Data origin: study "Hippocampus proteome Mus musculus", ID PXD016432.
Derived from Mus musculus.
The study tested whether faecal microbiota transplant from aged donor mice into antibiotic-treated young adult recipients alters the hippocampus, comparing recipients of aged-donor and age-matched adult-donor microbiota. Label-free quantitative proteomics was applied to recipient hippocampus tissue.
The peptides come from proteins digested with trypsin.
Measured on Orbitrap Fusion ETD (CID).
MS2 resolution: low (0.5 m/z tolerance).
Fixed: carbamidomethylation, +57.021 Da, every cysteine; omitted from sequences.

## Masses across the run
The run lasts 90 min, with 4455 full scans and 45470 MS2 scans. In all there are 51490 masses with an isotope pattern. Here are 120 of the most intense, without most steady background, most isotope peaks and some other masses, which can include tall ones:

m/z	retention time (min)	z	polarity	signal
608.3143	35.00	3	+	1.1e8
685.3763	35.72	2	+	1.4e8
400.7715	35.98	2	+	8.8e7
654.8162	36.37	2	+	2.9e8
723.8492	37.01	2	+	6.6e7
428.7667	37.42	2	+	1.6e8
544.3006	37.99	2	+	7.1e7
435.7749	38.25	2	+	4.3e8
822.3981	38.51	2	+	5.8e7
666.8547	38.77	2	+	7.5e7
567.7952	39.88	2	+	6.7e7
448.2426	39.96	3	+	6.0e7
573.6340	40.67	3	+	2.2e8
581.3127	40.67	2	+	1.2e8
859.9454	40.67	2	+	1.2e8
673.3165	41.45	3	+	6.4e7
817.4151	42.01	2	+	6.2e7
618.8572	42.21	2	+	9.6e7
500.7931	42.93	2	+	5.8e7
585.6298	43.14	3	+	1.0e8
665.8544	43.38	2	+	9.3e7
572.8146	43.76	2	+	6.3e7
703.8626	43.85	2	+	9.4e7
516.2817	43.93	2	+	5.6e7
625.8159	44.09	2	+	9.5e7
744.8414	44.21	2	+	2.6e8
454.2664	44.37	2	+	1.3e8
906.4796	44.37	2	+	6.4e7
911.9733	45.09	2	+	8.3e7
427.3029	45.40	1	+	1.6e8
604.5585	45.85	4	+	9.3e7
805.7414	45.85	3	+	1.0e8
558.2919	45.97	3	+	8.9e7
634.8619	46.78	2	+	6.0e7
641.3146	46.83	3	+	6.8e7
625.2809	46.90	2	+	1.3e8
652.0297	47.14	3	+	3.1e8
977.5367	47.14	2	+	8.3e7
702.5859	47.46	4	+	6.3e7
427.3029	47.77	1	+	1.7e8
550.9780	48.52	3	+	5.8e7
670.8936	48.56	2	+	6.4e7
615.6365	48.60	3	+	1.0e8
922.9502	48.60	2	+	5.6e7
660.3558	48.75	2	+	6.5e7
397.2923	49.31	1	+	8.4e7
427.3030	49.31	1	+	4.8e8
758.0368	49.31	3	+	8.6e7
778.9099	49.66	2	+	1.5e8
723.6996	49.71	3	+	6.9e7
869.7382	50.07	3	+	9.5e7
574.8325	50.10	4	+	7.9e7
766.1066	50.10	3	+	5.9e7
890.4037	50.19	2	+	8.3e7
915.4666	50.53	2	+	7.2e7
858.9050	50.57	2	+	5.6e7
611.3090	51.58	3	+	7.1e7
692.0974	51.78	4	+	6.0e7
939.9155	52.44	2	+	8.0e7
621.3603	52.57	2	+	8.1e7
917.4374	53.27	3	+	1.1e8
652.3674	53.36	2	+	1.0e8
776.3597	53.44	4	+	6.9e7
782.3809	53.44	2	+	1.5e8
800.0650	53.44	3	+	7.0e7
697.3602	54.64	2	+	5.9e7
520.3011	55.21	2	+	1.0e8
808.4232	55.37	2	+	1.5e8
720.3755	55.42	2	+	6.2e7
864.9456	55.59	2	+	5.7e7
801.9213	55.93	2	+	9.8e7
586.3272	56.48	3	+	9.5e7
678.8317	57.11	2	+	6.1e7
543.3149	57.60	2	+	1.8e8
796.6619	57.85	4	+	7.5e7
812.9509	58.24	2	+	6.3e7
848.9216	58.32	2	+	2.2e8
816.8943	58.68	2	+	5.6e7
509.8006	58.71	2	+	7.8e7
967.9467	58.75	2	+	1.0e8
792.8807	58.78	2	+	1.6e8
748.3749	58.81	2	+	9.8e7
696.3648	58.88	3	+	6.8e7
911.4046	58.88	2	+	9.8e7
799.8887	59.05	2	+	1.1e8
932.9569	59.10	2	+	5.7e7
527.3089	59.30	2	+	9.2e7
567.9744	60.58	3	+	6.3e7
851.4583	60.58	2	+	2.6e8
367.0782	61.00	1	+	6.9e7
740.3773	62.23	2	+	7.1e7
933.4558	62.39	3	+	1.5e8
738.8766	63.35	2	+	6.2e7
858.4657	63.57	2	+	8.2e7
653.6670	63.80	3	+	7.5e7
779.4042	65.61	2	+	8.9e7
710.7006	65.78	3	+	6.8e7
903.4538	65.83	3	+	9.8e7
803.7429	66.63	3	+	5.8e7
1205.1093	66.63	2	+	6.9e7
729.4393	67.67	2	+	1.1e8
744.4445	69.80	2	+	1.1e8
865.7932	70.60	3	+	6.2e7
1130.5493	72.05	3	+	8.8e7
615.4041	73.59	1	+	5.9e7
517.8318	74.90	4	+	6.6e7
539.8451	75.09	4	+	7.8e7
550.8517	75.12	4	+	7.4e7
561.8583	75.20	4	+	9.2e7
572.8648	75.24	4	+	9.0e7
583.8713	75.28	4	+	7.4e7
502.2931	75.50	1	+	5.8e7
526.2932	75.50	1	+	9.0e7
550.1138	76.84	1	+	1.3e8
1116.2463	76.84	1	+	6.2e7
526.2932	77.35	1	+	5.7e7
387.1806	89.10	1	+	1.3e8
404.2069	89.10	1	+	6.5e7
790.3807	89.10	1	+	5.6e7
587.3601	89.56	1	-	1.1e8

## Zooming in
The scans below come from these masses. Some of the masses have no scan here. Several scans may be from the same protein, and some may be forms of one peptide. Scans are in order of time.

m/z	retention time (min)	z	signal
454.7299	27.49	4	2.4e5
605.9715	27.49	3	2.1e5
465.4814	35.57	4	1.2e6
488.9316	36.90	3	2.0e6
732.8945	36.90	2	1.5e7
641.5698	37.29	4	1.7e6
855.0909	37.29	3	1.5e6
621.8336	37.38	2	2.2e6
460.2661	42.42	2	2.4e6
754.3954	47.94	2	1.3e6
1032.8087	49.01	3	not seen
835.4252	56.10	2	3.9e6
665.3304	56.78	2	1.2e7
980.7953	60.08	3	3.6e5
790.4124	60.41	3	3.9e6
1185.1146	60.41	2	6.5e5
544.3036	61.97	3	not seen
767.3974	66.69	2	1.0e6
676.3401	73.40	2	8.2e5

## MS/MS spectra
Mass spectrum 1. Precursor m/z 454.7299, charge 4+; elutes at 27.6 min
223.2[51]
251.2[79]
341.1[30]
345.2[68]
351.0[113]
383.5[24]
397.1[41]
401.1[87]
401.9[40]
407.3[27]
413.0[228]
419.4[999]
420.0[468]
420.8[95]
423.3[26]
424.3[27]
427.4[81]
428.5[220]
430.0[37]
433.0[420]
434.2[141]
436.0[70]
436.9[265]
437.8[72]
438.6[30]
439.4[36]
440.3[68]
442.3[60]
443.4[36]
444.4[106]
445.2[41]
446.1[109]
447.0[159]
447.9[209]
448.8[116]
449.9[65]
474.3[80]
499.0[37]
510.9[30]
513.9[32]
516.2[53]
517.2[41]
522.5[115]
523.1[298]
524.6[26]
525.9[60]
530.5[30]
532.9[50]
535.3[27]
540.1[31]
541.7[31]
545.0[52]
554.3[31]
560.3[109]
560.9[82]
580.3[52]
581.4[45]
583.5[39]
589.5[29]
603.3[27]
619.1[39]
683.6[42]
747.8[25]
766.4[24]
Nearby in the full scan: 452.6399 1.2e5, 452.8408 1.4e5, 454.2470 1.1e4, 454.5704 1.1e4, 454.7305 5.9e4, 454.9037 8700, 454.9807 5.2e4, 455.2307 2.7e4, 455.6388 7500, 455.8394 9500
Call: HIAEEADRKYEEVAR (99%)
Source protein: Isoform 2 of Tropomyosin alpha-3 chain (Tpm3, P21107-2) (or a close relative)
Interpreted peaks: 413.0 = y10³⁺; 447.9 = y7²⁺; 351.0 = y8³⁺ or b9³⁺; 560.3 = y14³⁺; 474.3 = y4; 251.2 = b2; 345.2 = y3; 580.3 = b5; 603.3 = y5

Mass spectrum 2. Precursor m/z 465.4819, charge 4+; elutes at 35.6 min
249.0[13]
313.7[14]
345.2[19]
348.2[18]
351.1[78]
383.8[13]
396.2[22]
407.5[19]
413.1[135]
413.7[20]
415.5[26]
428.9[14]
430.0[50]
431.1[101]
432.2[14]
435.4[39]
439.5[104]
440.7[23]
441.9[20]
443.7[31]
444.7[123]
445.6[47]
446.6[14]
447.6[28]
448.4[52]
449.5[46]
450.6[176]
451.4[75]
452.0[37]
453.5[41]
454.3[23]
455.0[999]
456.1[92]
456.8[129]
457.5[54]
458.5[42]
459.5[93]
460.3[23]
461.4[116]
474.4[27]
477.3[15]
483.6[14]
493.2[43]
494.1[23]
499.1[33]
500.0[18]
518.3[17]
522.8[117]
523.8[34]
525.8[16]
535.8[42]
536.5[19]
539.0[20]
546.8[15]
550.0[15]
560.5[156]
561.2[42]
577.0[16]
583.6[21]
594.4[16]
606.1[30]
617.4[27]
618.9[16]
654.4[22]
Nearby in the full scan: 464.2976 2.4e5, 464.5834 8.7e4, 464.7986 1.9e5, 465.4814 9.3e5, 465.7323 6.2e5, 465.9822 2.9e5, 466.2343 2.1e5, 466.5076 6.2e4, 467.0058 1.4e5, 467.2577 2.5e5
Call: [Carbamyl]-HIAEEADRKYEEVAR (85%) or something else (15%)
Source protein: Isoform 2 of Tropomyosin alpha-3 chain (Tpm3, P21107-2) (or a close relative)
Interpreted peaks: 560.5 = y14³⁺; 413.1 = y10³⁺; 522.8 = y13³⁺; 461.4 = parent-H2O⁴⁺

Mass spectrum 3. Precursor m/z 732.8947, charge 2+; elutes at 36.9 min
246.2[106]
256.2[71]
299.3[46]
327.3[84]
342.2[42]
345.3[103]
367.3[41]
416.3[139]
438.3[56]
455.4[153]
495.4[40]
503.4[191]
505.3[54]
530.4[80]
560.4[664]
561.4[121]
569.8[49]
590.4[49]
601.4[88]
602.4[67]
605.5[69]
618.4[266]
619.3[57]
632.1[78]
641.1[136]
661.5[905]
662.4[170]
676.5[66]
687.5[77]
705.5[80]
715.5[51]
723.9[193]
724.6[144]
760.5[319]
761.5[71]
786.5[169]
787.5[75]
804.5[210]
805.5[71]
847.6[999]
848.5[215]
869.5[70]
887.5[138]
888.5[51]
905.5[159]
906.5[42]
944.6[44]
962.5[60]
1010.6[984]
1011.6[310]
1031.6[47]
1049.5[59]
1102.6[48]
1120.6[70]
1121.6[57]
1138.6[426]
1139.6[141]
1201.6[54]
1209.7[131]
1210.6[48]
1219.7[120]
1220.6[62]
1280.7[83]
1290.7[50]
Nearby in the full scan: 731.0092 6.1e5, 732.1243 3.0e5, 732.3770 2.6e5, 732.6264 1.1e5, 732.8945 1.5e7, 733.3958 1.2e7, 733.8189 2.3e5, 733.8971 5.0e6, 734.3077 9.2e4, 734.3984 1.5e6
Call: IAAAQYSVTGSAVAR (99%)
Source protein: Clathrin coat assembly protein AP180 (Snap91, Q61548)
Interpreted peaks: 847.6 = y9; 1010.6 = y10; 661.5 = y7; 560.4 = y6; 1138.6 = y11; 760.5 = y8; 1011.6 = y10 iso1; 618.4 = b6; 848.5 = y9 iso1; 804.5 = b8; 723.9 = parent-H2O²⁺; 503.4 = y5; 662.4 = y7 iso1; 786.5 = b8-H2O; 905.5 = b9; 455.4 = b5; 1139.6 = y11 iso1; 416.3 = y4; 887.5 = b9-H2O; 641.1 = y13²⁺; 1209.7 = y12; 561.4 = y6 iso1; 1219.7 = b13; 246.2 = y2; 345.3 = y3; 601.4 = b6-NH3; 327.3 = b4; 1280.7 = y13; 705.5 = b7; 687.5 = b7-H2O; 761.5 = y8 iso1; 805.5 = b8 iso1; 256.2 = b3; 605.5 = y12²⁺; 676.5 = y14²⁺; 1220.6 = b13 iso1; 962.5 = b10; 1049.5 = b11; 619.3 = b6 iso1; 438.3 = b5-NH3; 1201.6 = b13-H2O; 1290.7 = b14; 569.8 = y11²⁺; 590.4 = a6; 1210.6 = y12 iso1; 1102.6 = b12-H2O; 1031.6 = b11-H2O; 299.3 = a4; 944.6 = b10-H2O; 906.5 = b9 iso1

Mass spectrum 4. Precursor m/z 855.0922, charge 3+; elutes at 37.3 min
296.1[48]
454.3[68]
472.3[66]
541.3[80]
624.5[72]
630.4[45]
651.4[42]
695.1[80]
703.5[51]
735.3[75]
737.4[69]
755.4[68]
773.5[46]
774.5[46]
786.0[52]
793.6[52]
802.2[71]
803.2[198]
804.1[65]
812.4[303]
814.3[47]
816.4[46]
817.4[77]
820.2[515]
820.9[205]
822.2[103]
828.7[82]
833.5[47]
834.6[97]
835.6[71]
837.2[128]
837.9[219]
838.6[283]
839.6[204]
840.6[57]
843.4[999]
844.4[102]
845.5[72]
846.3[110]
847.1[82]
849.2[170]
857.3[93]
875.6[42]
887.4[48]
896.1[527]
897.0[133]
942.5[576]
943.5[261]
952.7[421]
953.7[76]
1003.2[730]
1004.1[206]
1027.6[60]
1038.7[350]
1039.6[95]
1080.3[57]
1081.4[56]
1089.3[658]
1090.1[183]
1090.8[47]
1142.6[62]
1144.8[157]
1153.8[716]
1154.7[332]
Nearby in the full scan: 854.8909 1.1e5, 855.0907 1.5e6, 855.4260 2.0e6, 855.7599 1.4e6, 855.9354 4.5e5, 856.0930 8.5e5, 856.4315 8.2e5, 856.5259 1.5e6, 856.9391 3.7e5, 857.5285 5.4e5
Call: EKETATLNCQSSGSKPAAQLTWR (99%)
Source protein: Cell adhesion molecule 3 (Cadm3, Q99N28)
Interpreted peaks: 1003.2 = y18²⁺; 1153.8 = y21²⁺; 1089.3 = y20²⁺; 942.5 = y8; 896.1 = y16²⁺; 952.7 = y17²⁺; 1038.7 = y19²⁺; 812.4 = y22³⁺; 943.5 = y8 iso1; 849.2 = parent-H2O³⁺; 1144.8 = y21-H2O²⁺; 541.3 = b5-H2O or b15³⁺; 755.4 = b7-H2O; 703.5 = y5; 887.4 = b8; 773.5 = b7; 651.4 = y12²⁺

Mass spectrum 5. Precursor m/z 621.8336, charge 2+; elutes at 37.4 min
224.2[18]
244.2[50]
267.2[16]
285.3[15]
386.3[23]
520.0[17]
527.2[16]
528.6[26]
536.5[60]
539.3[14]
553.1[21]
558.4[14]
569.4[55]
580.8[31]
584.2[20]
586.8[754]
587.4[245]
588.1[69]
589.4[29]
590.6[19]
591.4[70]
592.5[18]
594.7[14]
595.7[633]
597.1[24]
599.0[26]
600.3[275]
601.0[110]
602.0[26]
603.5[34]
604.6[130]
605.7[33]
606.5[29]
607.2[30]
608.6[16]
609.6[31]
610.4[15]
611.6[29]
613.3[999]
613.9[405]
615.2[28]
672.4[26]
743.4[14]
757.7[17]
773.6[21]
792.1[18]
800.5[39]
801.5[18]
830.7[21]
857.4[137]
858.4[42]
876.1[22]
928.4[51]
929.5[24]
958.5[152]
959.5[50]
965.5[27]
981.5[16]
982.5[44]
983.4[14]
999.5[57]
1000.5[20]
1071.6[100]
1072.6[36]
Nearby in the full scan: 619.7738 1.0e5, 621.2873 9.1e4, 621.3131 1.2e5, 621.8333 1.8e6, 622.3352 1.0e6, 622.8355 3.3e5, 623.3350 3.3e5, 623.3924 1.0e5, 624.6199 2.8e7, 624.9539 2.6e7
Call: [Carbamyl]-KLTGGANWQPK (90%)
Source protein: Clathrin coat assembly protein AP180 (Snap91, Q61548)
Interpreted peaks: 613.3 = parent-H2O²⁺; 958.5 = y9; 857.4 = y8; 1071.6 = y10; 999.5 = b9; 959.5 = y9 iso1; 244.2 = y2; 982.5 = b9-NH3; 858.4 = y8 iso1; 800.5 = y7; 1072.6 = y10 iso1; 672.4 = y5; 386.3 = b3; 1000.5 = b9 iso1; 801.5 = y7 iso1; 981.5 = b9-H2O; 983.4 = b9-NH3 iso1

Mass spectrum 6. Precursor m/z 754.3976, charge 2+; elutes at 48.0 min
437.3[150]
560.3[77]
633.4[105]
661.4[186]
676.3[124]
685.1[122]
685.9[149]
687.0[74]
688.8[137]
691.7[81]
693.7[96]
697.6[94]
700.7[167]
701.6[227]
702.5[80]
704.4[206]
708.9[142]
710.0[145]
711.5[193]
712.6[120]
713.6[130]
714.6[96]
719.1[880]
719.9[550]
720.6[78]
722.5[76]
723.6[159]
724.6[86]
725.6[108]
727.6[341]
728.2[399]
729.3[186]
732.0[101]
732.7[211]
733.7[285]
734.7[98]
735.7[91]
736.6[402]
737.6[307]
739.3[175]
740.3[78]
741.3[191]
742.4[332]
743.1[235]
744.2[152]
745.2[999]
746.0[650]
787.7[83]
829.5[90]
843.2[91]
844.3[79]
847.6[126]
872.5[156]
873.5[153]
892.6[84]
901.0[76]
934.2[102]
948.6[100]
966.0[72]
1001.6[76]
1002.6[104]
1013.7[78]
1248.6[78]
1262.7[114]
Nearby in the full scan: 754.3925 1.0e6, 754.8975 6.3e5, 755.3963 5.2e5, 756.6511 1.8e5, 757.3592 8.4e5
Call: unassigned

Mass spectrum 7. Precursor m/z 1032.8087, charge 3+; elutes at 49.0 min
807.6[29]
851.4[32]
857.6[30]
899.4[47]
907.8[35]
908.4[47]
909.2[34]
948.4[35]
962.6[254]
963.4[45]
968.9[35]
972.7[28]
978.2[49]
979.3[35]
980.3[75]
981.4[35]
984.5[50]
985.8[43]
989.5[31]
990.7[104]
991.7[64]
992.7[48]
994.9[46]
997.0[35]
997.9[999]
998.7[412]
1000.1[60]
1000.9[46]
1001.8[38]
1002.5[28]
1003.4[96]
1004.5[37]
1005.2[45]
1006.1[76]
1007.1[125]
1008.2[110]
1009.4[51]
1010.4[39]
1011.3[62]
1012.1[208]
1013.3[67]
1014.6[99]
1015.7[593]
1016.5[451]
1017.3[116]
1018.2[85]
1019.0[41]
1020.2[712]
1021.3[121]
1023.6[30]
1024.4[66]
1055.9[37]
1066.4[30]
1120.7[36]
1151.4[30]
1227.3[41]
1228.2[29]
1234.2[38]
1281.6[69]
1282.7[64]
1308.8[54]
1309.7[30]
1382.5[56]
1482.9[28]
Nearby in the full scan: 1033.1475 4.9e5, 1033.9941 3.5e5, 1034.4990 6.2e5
Call: CQVKDHEDSSLQ[Deamidated]WSNPAQQTLYFGEK (20%) or CQ[Deamidated]VKDHEDSSLQWSNPAQQTLYFGEK (10%) or CQVKDHEDSSLQWSNPAQQTLYFGEK picked at isotope +1 (5%) or CQVKDHEDSSLQWSNPAQQ[Deamidated]TLYFGEK (5%) or something else (60%)
Source protein: Cell adhesion molecule 3 (Cadm3, Q99N28), if the peptide is right
Interpreted peaks under the best match: 990.7 = y17-H2O²⁺; 857.6 = y7

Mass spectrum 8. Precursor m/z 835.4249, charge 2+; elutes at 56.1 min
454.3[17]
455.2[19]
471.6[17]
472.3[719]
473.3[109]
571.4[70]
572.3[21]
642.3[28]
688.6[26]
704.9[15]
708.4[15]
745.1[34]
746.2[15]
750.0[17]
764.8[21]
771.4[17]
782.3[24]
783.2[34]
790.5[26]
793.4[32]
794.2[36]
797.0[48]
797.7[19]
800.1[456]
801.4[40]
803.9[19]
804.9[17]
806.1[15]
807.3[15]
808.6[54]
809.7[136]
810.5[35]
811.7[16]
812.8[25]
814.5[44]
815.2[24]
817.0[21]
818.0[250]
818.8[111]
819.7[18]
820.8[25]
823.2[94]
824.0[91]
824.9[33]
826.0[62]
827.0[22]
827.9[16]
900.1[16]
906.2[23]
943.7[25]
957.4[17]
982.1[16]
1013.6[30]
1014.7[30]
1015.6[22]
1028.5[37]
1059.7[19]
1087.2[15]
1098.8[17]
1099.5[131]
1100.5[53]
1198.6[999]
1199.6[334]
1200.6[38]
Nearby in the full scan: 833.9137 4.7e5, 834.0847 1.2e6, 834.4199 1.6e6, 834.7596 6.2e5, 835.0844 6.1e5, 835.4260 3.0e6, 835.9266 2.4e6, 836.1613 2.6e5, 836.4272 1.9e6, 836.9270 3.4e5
Call: [Carbamyl]-LIASVADDEAAVPNNK (40%) or something else (60%)
Source protein: L-lactate dehydrogenase B chain (Ldhb, P16125), if the peptide is right
Interpreted peaks: 1198.6 = b12; 472.3 = y4; 1199.6 = b12 iso1; 1099.5 = b11; 473.3 = y4 iso1; 571.4 = y5; 1100.5 = b11 iso1; 1028.5 = b10; 642.3 = y6

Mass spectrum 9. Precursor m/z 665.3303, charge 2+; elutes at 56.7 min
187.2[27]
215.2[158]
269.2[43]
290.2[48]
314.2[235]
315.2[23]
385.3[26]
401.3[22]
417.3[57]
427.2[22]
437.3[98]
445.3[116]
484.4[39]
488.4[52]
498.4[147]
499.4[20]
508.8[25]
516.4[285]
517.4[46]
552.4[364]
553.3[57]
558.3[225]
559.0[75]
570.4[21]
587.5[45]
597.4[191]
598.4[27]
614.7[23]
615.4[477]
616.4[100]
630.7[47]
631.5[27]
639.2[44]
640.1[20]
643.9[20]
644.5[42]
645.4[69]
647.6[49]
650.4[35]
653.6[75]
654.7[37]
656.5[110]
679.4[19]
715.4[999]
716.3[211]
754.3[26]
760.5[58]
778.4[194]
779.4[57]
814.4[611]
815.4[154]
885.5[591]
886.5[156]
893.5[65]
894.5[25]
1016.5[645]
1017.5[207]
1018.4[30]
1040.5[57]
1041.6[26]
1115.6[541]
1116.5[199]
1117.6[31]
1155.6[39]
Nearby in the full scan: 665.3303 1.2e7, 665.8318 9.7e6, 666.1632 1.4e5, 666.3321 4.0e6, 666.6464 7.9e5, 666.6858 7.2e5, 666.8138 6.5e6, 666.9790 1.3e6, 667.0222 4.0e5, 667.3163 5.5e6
Call: TLVMAVYDFDR (99%)
Source protein: Synaptotagmin-1 (Syt1, P46096)
Interpreted peaks: 715.4 = y5; 1016.5 = y8; 814.4 = y6; 885.5 = y7; 1115.6 = y9; 615.4 = b6; 552.4 = y4; 516.4 = b5; 314.2 = b3; 558.3 = y9²⁺; 716.3 = y5 iso1; 1017.5 = y8 iso1; 1116.5 = y9 iso1; 778.4 = b7; 597.4 = b6-H2O; 215.2 = b2; 886.5 = y7 iso1; 815.4 = y6 iso1; 498.4 = b5-H2O; 445.3 = b4; 656.5 = parent-H2O²⁺; 616.4 = b6 iso1; 437.3 = y3; 893.5 = b8; 760.5 = b7-H2O; 1040.5 = b9; 417.3 = a4; 553.3 = y4 iso1; 779.4 = b7 iso1; 488.4 = a5; 290.2 = y2; 517.4 = b5 iso1; 587.5 = a6; 1155.6 = b10; 598.4 = b6-H2O iso1; 187.2 = a2; 1041.6 = b9 iso1; 894.5 = b8 iso1; 508.8 = y8²⁺; 427.2 = b4-H2O; 499.4 = b5-H2O iso1

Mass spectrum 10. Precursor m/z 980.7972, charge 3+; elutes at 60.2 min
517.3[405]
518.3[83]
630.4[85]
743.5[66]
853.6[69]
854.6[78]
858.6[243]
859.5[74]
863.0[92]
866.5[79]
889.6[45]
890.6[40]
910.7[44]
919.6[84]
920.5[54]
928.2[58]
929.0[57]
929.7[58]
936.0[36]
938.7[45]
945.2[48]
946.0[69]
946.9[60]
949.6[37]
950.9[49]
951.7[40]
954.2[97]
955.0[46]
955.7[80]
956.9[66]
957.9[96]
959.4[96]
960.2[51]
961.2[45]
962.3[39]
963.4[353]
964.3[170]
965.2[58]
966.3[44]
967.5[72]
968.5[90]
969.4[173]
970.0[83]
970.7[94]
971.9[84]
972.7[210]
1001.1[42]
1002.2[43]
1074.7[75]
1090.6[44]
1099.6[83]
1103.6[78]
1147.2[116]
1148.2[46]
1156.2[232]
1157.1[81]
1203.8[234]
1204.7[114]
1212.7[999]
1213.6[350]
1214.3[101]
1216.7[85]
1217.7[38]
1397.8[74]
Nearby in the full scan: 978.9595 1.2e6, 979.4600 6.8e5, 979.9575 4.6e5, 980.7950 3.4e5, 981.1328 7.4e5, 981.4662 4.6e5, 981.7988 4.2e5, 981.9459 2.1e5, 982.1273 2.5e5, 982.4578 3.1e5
Call: EFCENLSADCRENVIMTQILPCIK (90%)
Source protein: Serine/threonine-protein phosphatase 2A 65 kDa regulatory subunit A alpha isoform (Ppp2r1a, Q76MZ3)
Interpreted peaks: 1212.7 = b20²⁺; 517.3 = y4; 1203.8 = b20-H2O²⁺; 1156.2 = b19²⁺; 972.7 = y8; 1147.2 = b19-H2O²⁺; 863.0 = b14²⁺; 1216.7 = y10; 630.4 = y5; 919.6 = b15²⁺; 1099.6 = b18²⁺; 518.3 = y4 iso1; 1103.6 = y9; 1074.7 = y18²⁺; 743.5 = y6; 1217.7 = y10 iso1

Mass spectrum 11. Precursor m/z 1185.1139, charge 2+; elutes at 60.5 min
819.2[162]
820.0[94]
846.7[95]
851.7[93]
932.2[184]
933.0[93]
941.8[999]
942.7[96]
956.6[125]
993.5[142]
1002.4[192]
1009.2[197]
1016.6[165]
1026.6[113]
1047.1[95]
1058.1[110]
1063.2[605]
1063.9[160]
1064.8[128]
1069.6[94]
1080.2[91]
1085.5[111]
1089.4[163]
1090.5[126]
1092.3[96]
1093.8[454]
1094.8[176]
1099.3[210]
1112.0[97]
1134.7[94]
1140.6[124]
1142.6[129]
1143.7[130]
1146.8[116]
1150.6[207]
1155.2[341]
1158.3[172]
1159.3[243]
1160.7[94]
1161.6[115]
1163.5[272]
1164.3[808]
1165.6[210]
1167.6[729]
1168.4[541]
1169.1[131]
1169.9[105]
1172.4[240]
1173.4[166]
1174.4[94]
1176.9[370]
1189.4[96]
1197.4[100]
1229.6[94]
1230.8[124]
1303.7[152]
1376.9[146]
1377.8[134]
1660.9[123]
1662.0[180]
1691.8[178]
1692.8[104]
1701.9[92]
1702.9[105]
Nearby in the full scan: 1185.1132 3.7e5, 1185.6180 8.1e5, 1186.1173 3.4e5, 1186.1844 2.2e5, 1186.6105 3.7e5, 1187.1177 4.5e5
Call: [Carbamyl]-EQASHLGGAVFSGAGNIAAATGLVK (35%) or something else (65%)
Source protein: Beta-synuclein (Sncb, Q91ZZ3), if the peptide is right
Interpreted peaks: 1099.3 = y24²⁺; 1376.9 = y15; 993.5 = b10; 1377.8 = y15 iso1; 1142.6 = y13; 1140.6 = b11; 1660.9 = y19; 1085.5 = y12; 1229.6 = y14

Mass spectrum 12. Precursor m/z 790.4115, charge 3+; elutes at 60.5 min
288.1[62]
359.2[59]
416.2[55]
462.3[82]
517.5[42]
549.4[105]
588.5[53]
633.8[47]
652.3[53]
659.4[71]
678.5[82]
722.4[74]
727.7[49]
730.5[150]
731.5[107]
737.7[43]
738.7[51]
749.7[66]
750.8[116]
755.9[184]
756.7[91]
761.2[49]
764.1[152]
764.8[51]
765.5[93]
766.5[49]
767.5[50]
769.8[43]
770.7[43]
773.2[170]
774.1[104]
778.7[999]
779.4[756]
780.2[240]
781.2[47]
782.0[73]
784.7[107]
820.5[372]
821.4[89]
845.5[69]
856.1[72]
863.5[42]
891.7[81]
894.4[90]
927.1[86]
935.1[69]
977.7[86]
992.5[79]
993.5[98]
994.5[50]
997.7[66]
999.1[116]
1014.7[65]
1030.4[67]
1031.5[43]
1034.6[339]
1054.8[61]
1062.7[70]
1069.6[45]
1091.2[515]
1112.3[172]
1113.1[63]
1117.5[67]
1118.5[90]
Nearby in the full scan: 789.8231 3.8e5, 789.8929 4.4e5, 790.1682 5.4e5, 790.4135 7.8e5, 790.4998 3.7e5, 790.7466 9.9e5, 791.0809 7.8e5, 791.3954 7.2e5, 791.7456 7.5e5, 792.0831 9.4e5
Call: [Carbamyl]-EQASHLGGAVFSGAGNIAAATGLVK (70%) or something else (30%)
Source protein: Beta-synuclein (Sncb, Q91ZZ3), if the peptide is right
Interpreted peaks: 820.5 = b17²⁺; 1034.6 = y23²⁺; 1112.3 = b24²⁺; 764.1 = b16²⁺; 730.5 = y8; 784.7 = parent-H2O³⁺; 993.5 = b10; 894.4 = b9; 927.1 = b20²⁺; 977.7 = b21²⁺; 678.5 = b14²⁺; 891.7 = b19²⁺; 856.1 = b18²⁺; 659.4 = y7; 1062.7 = b23²⁺; 1014.7 = y11; 359.2 = y3; 416.2 = y4; 588.5 = y6; 738.7 = y16²⁺; 994.5 = b10 iso1; 517.5 = y5

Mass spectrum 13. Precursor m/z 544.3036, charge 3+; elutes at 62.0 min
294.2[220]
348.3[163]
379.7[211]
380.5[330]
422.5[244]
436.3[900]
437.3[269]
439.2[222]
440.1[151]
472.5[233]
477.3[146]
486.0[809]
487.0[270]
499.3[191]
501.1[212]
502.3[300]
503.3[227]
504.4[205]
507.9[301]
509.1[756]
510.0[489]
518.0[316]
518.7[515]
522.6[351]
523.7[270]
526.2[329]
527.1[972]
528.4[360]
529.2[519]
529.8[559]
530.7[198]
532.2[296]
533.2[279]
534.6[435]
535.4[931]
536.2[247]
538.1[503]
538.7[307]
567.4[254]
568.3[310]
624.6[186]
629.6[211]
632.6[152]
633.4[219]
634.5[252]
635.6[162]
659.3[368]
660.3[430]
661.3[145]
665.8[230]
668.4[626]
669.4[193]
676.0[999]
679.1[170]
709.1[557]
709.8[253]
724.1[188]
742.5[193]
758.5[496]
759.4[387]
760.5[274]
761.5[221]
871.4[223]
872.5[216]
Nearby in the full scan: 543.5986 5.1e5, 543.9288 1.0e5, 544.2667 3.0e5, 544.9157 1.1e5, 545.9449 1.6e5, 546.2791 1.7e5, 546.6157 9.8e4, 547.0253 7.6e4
Call: QLADTMVLPVIQFR (35%) or something else (65%)
Source protein: DCC-interacting protein 13-beta (Appl2, Q8K3G9), if the peptide is right
Interpreted peaks: 529.2 = b5; 660.3 = b6 or y11²⁺; 380.5 = b7²⁺ or y6²⁺

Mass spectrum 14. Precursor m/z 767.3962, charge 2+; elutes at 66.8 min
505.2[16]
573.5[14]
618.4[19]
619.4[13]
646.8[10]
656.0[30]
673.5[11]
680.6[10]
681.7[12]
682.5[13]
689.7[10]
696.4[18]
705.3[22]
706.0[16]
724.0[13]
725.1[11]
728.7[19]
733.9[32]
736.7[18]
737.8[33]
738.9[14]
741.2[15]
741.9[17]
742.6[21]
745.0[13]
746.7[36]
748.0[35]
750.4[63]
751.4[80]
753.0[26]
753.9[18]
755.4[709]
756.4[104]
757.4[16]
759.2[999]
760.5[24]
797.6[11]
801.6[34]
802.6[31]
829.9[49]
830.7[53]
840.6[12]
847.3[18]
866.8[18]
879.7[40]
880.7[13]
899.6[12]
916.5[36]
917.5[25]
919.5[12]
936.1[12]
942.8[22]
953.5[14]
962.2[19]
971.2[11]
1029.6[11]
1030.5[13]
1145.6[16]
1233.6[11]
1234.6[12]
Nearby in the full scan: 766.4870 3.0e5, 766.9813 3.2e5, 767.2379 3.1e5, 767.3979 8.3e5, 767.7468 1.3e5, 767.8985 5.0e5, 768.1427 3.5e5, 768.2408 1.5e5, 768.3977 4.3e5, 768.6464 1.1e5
Call: no confident match

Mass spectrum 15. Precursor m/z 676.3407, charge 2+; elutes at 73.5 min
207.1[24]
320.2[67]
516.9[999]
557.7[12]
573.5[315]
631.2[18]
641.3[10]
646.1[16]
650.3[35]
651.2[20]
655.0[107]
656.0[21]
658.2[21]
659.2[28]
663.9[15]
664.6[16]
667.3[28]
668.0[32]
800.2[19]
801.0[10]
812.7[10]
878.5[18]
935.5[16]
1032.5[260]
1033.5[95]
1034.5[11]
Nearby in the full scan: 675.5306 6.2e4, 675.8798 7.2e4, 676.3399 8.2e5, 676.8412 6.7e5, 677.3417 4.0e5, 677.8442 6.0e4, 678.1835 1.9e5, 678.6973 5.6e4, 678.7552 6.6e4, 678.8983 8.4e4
Call: [Carbamyl]-YLPGPLQDMFK (90%)
Source protein: Complexin-2 (Cplx2, P84086) (or a close relative)
Interpreted peaks: 516.9 = y9²⁺; 573.5 = y10²⁺; 1032.5 = y9; 1033.5 = y9 iso1; 320.2 = b2; 650.3 = y5-H2O; 207.1 = b1; 651.2 = y5-H2O iso1

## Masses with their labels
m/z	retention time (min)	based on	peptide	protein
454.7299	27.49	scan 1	HIAEEADRKYEEVAR	Tpm3 (or a close relative)
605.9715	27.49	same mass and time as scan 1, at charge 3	HIAEEADRKYEEVAR	Tpm3 (or a close relative)
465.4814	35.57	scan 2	[Carbamyl]-HIAEEADRKYEEVAR	Tpm3 (or a close relative)
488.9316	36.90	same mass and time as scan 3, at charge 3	IAAAQYSVTGSAVAR	Snap91
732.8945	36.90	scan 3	IAAAQYSVTGSAVAR	Snap91
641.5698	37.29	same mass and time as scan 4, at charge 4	EKETATLNCQSSGSKPAAQLTWR	Cadm3
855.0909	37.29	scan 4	EKETATLNCQSSGSKPAAQLTWR	Cadm3
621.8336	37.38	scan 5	[Carbamyl]-KLTGGANWQPK	Snap91
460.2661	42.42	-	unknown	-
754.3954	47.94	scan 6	unknown	-
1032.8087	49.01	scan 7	CQVKDHEDSSLQ[Deamidated]WSNPAQQTLYFGEK (only a guess)	Cadm3, if the peptide is right
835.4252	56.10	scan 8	[Carbamyl]-LIASVADDEAAVPNNK (only a guess)	Ldhb, if the peptide is right
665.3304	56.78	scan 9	TLVMAVYDFDR	Syt1
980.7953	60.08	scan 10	EFCENLSADCRENVIMTQILPCIK	Ppp2r1a
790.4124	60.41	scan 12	[Carbamyl]-EQASHLGGAVFSGAGNIAAATGLVK (uncertain)	Sncb, if the peptide is right
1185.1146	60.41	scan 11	[Carbamyl]-EQASHLGGAVFSGAGNIAAATGLVK (only a guess)	Sncb, if the peptide is right
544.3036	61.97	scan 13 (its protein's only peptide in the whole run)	QLADTMVLPVIQFR (only a guess)	Appl2, if the peptide is right (rests on one peptide)
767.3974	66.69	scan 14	unknown	-
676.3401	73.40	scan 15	[Carbamyl]-YLPGPLQDMFK	Cplx2 (or a close relative)

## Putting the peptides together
- Scans 3 and 5: 2 peptides of Clathrin coat assembly protein AP180 (Snap91, Q61548). These scans cover residues 10-24 and 786-796 of its 901 residues.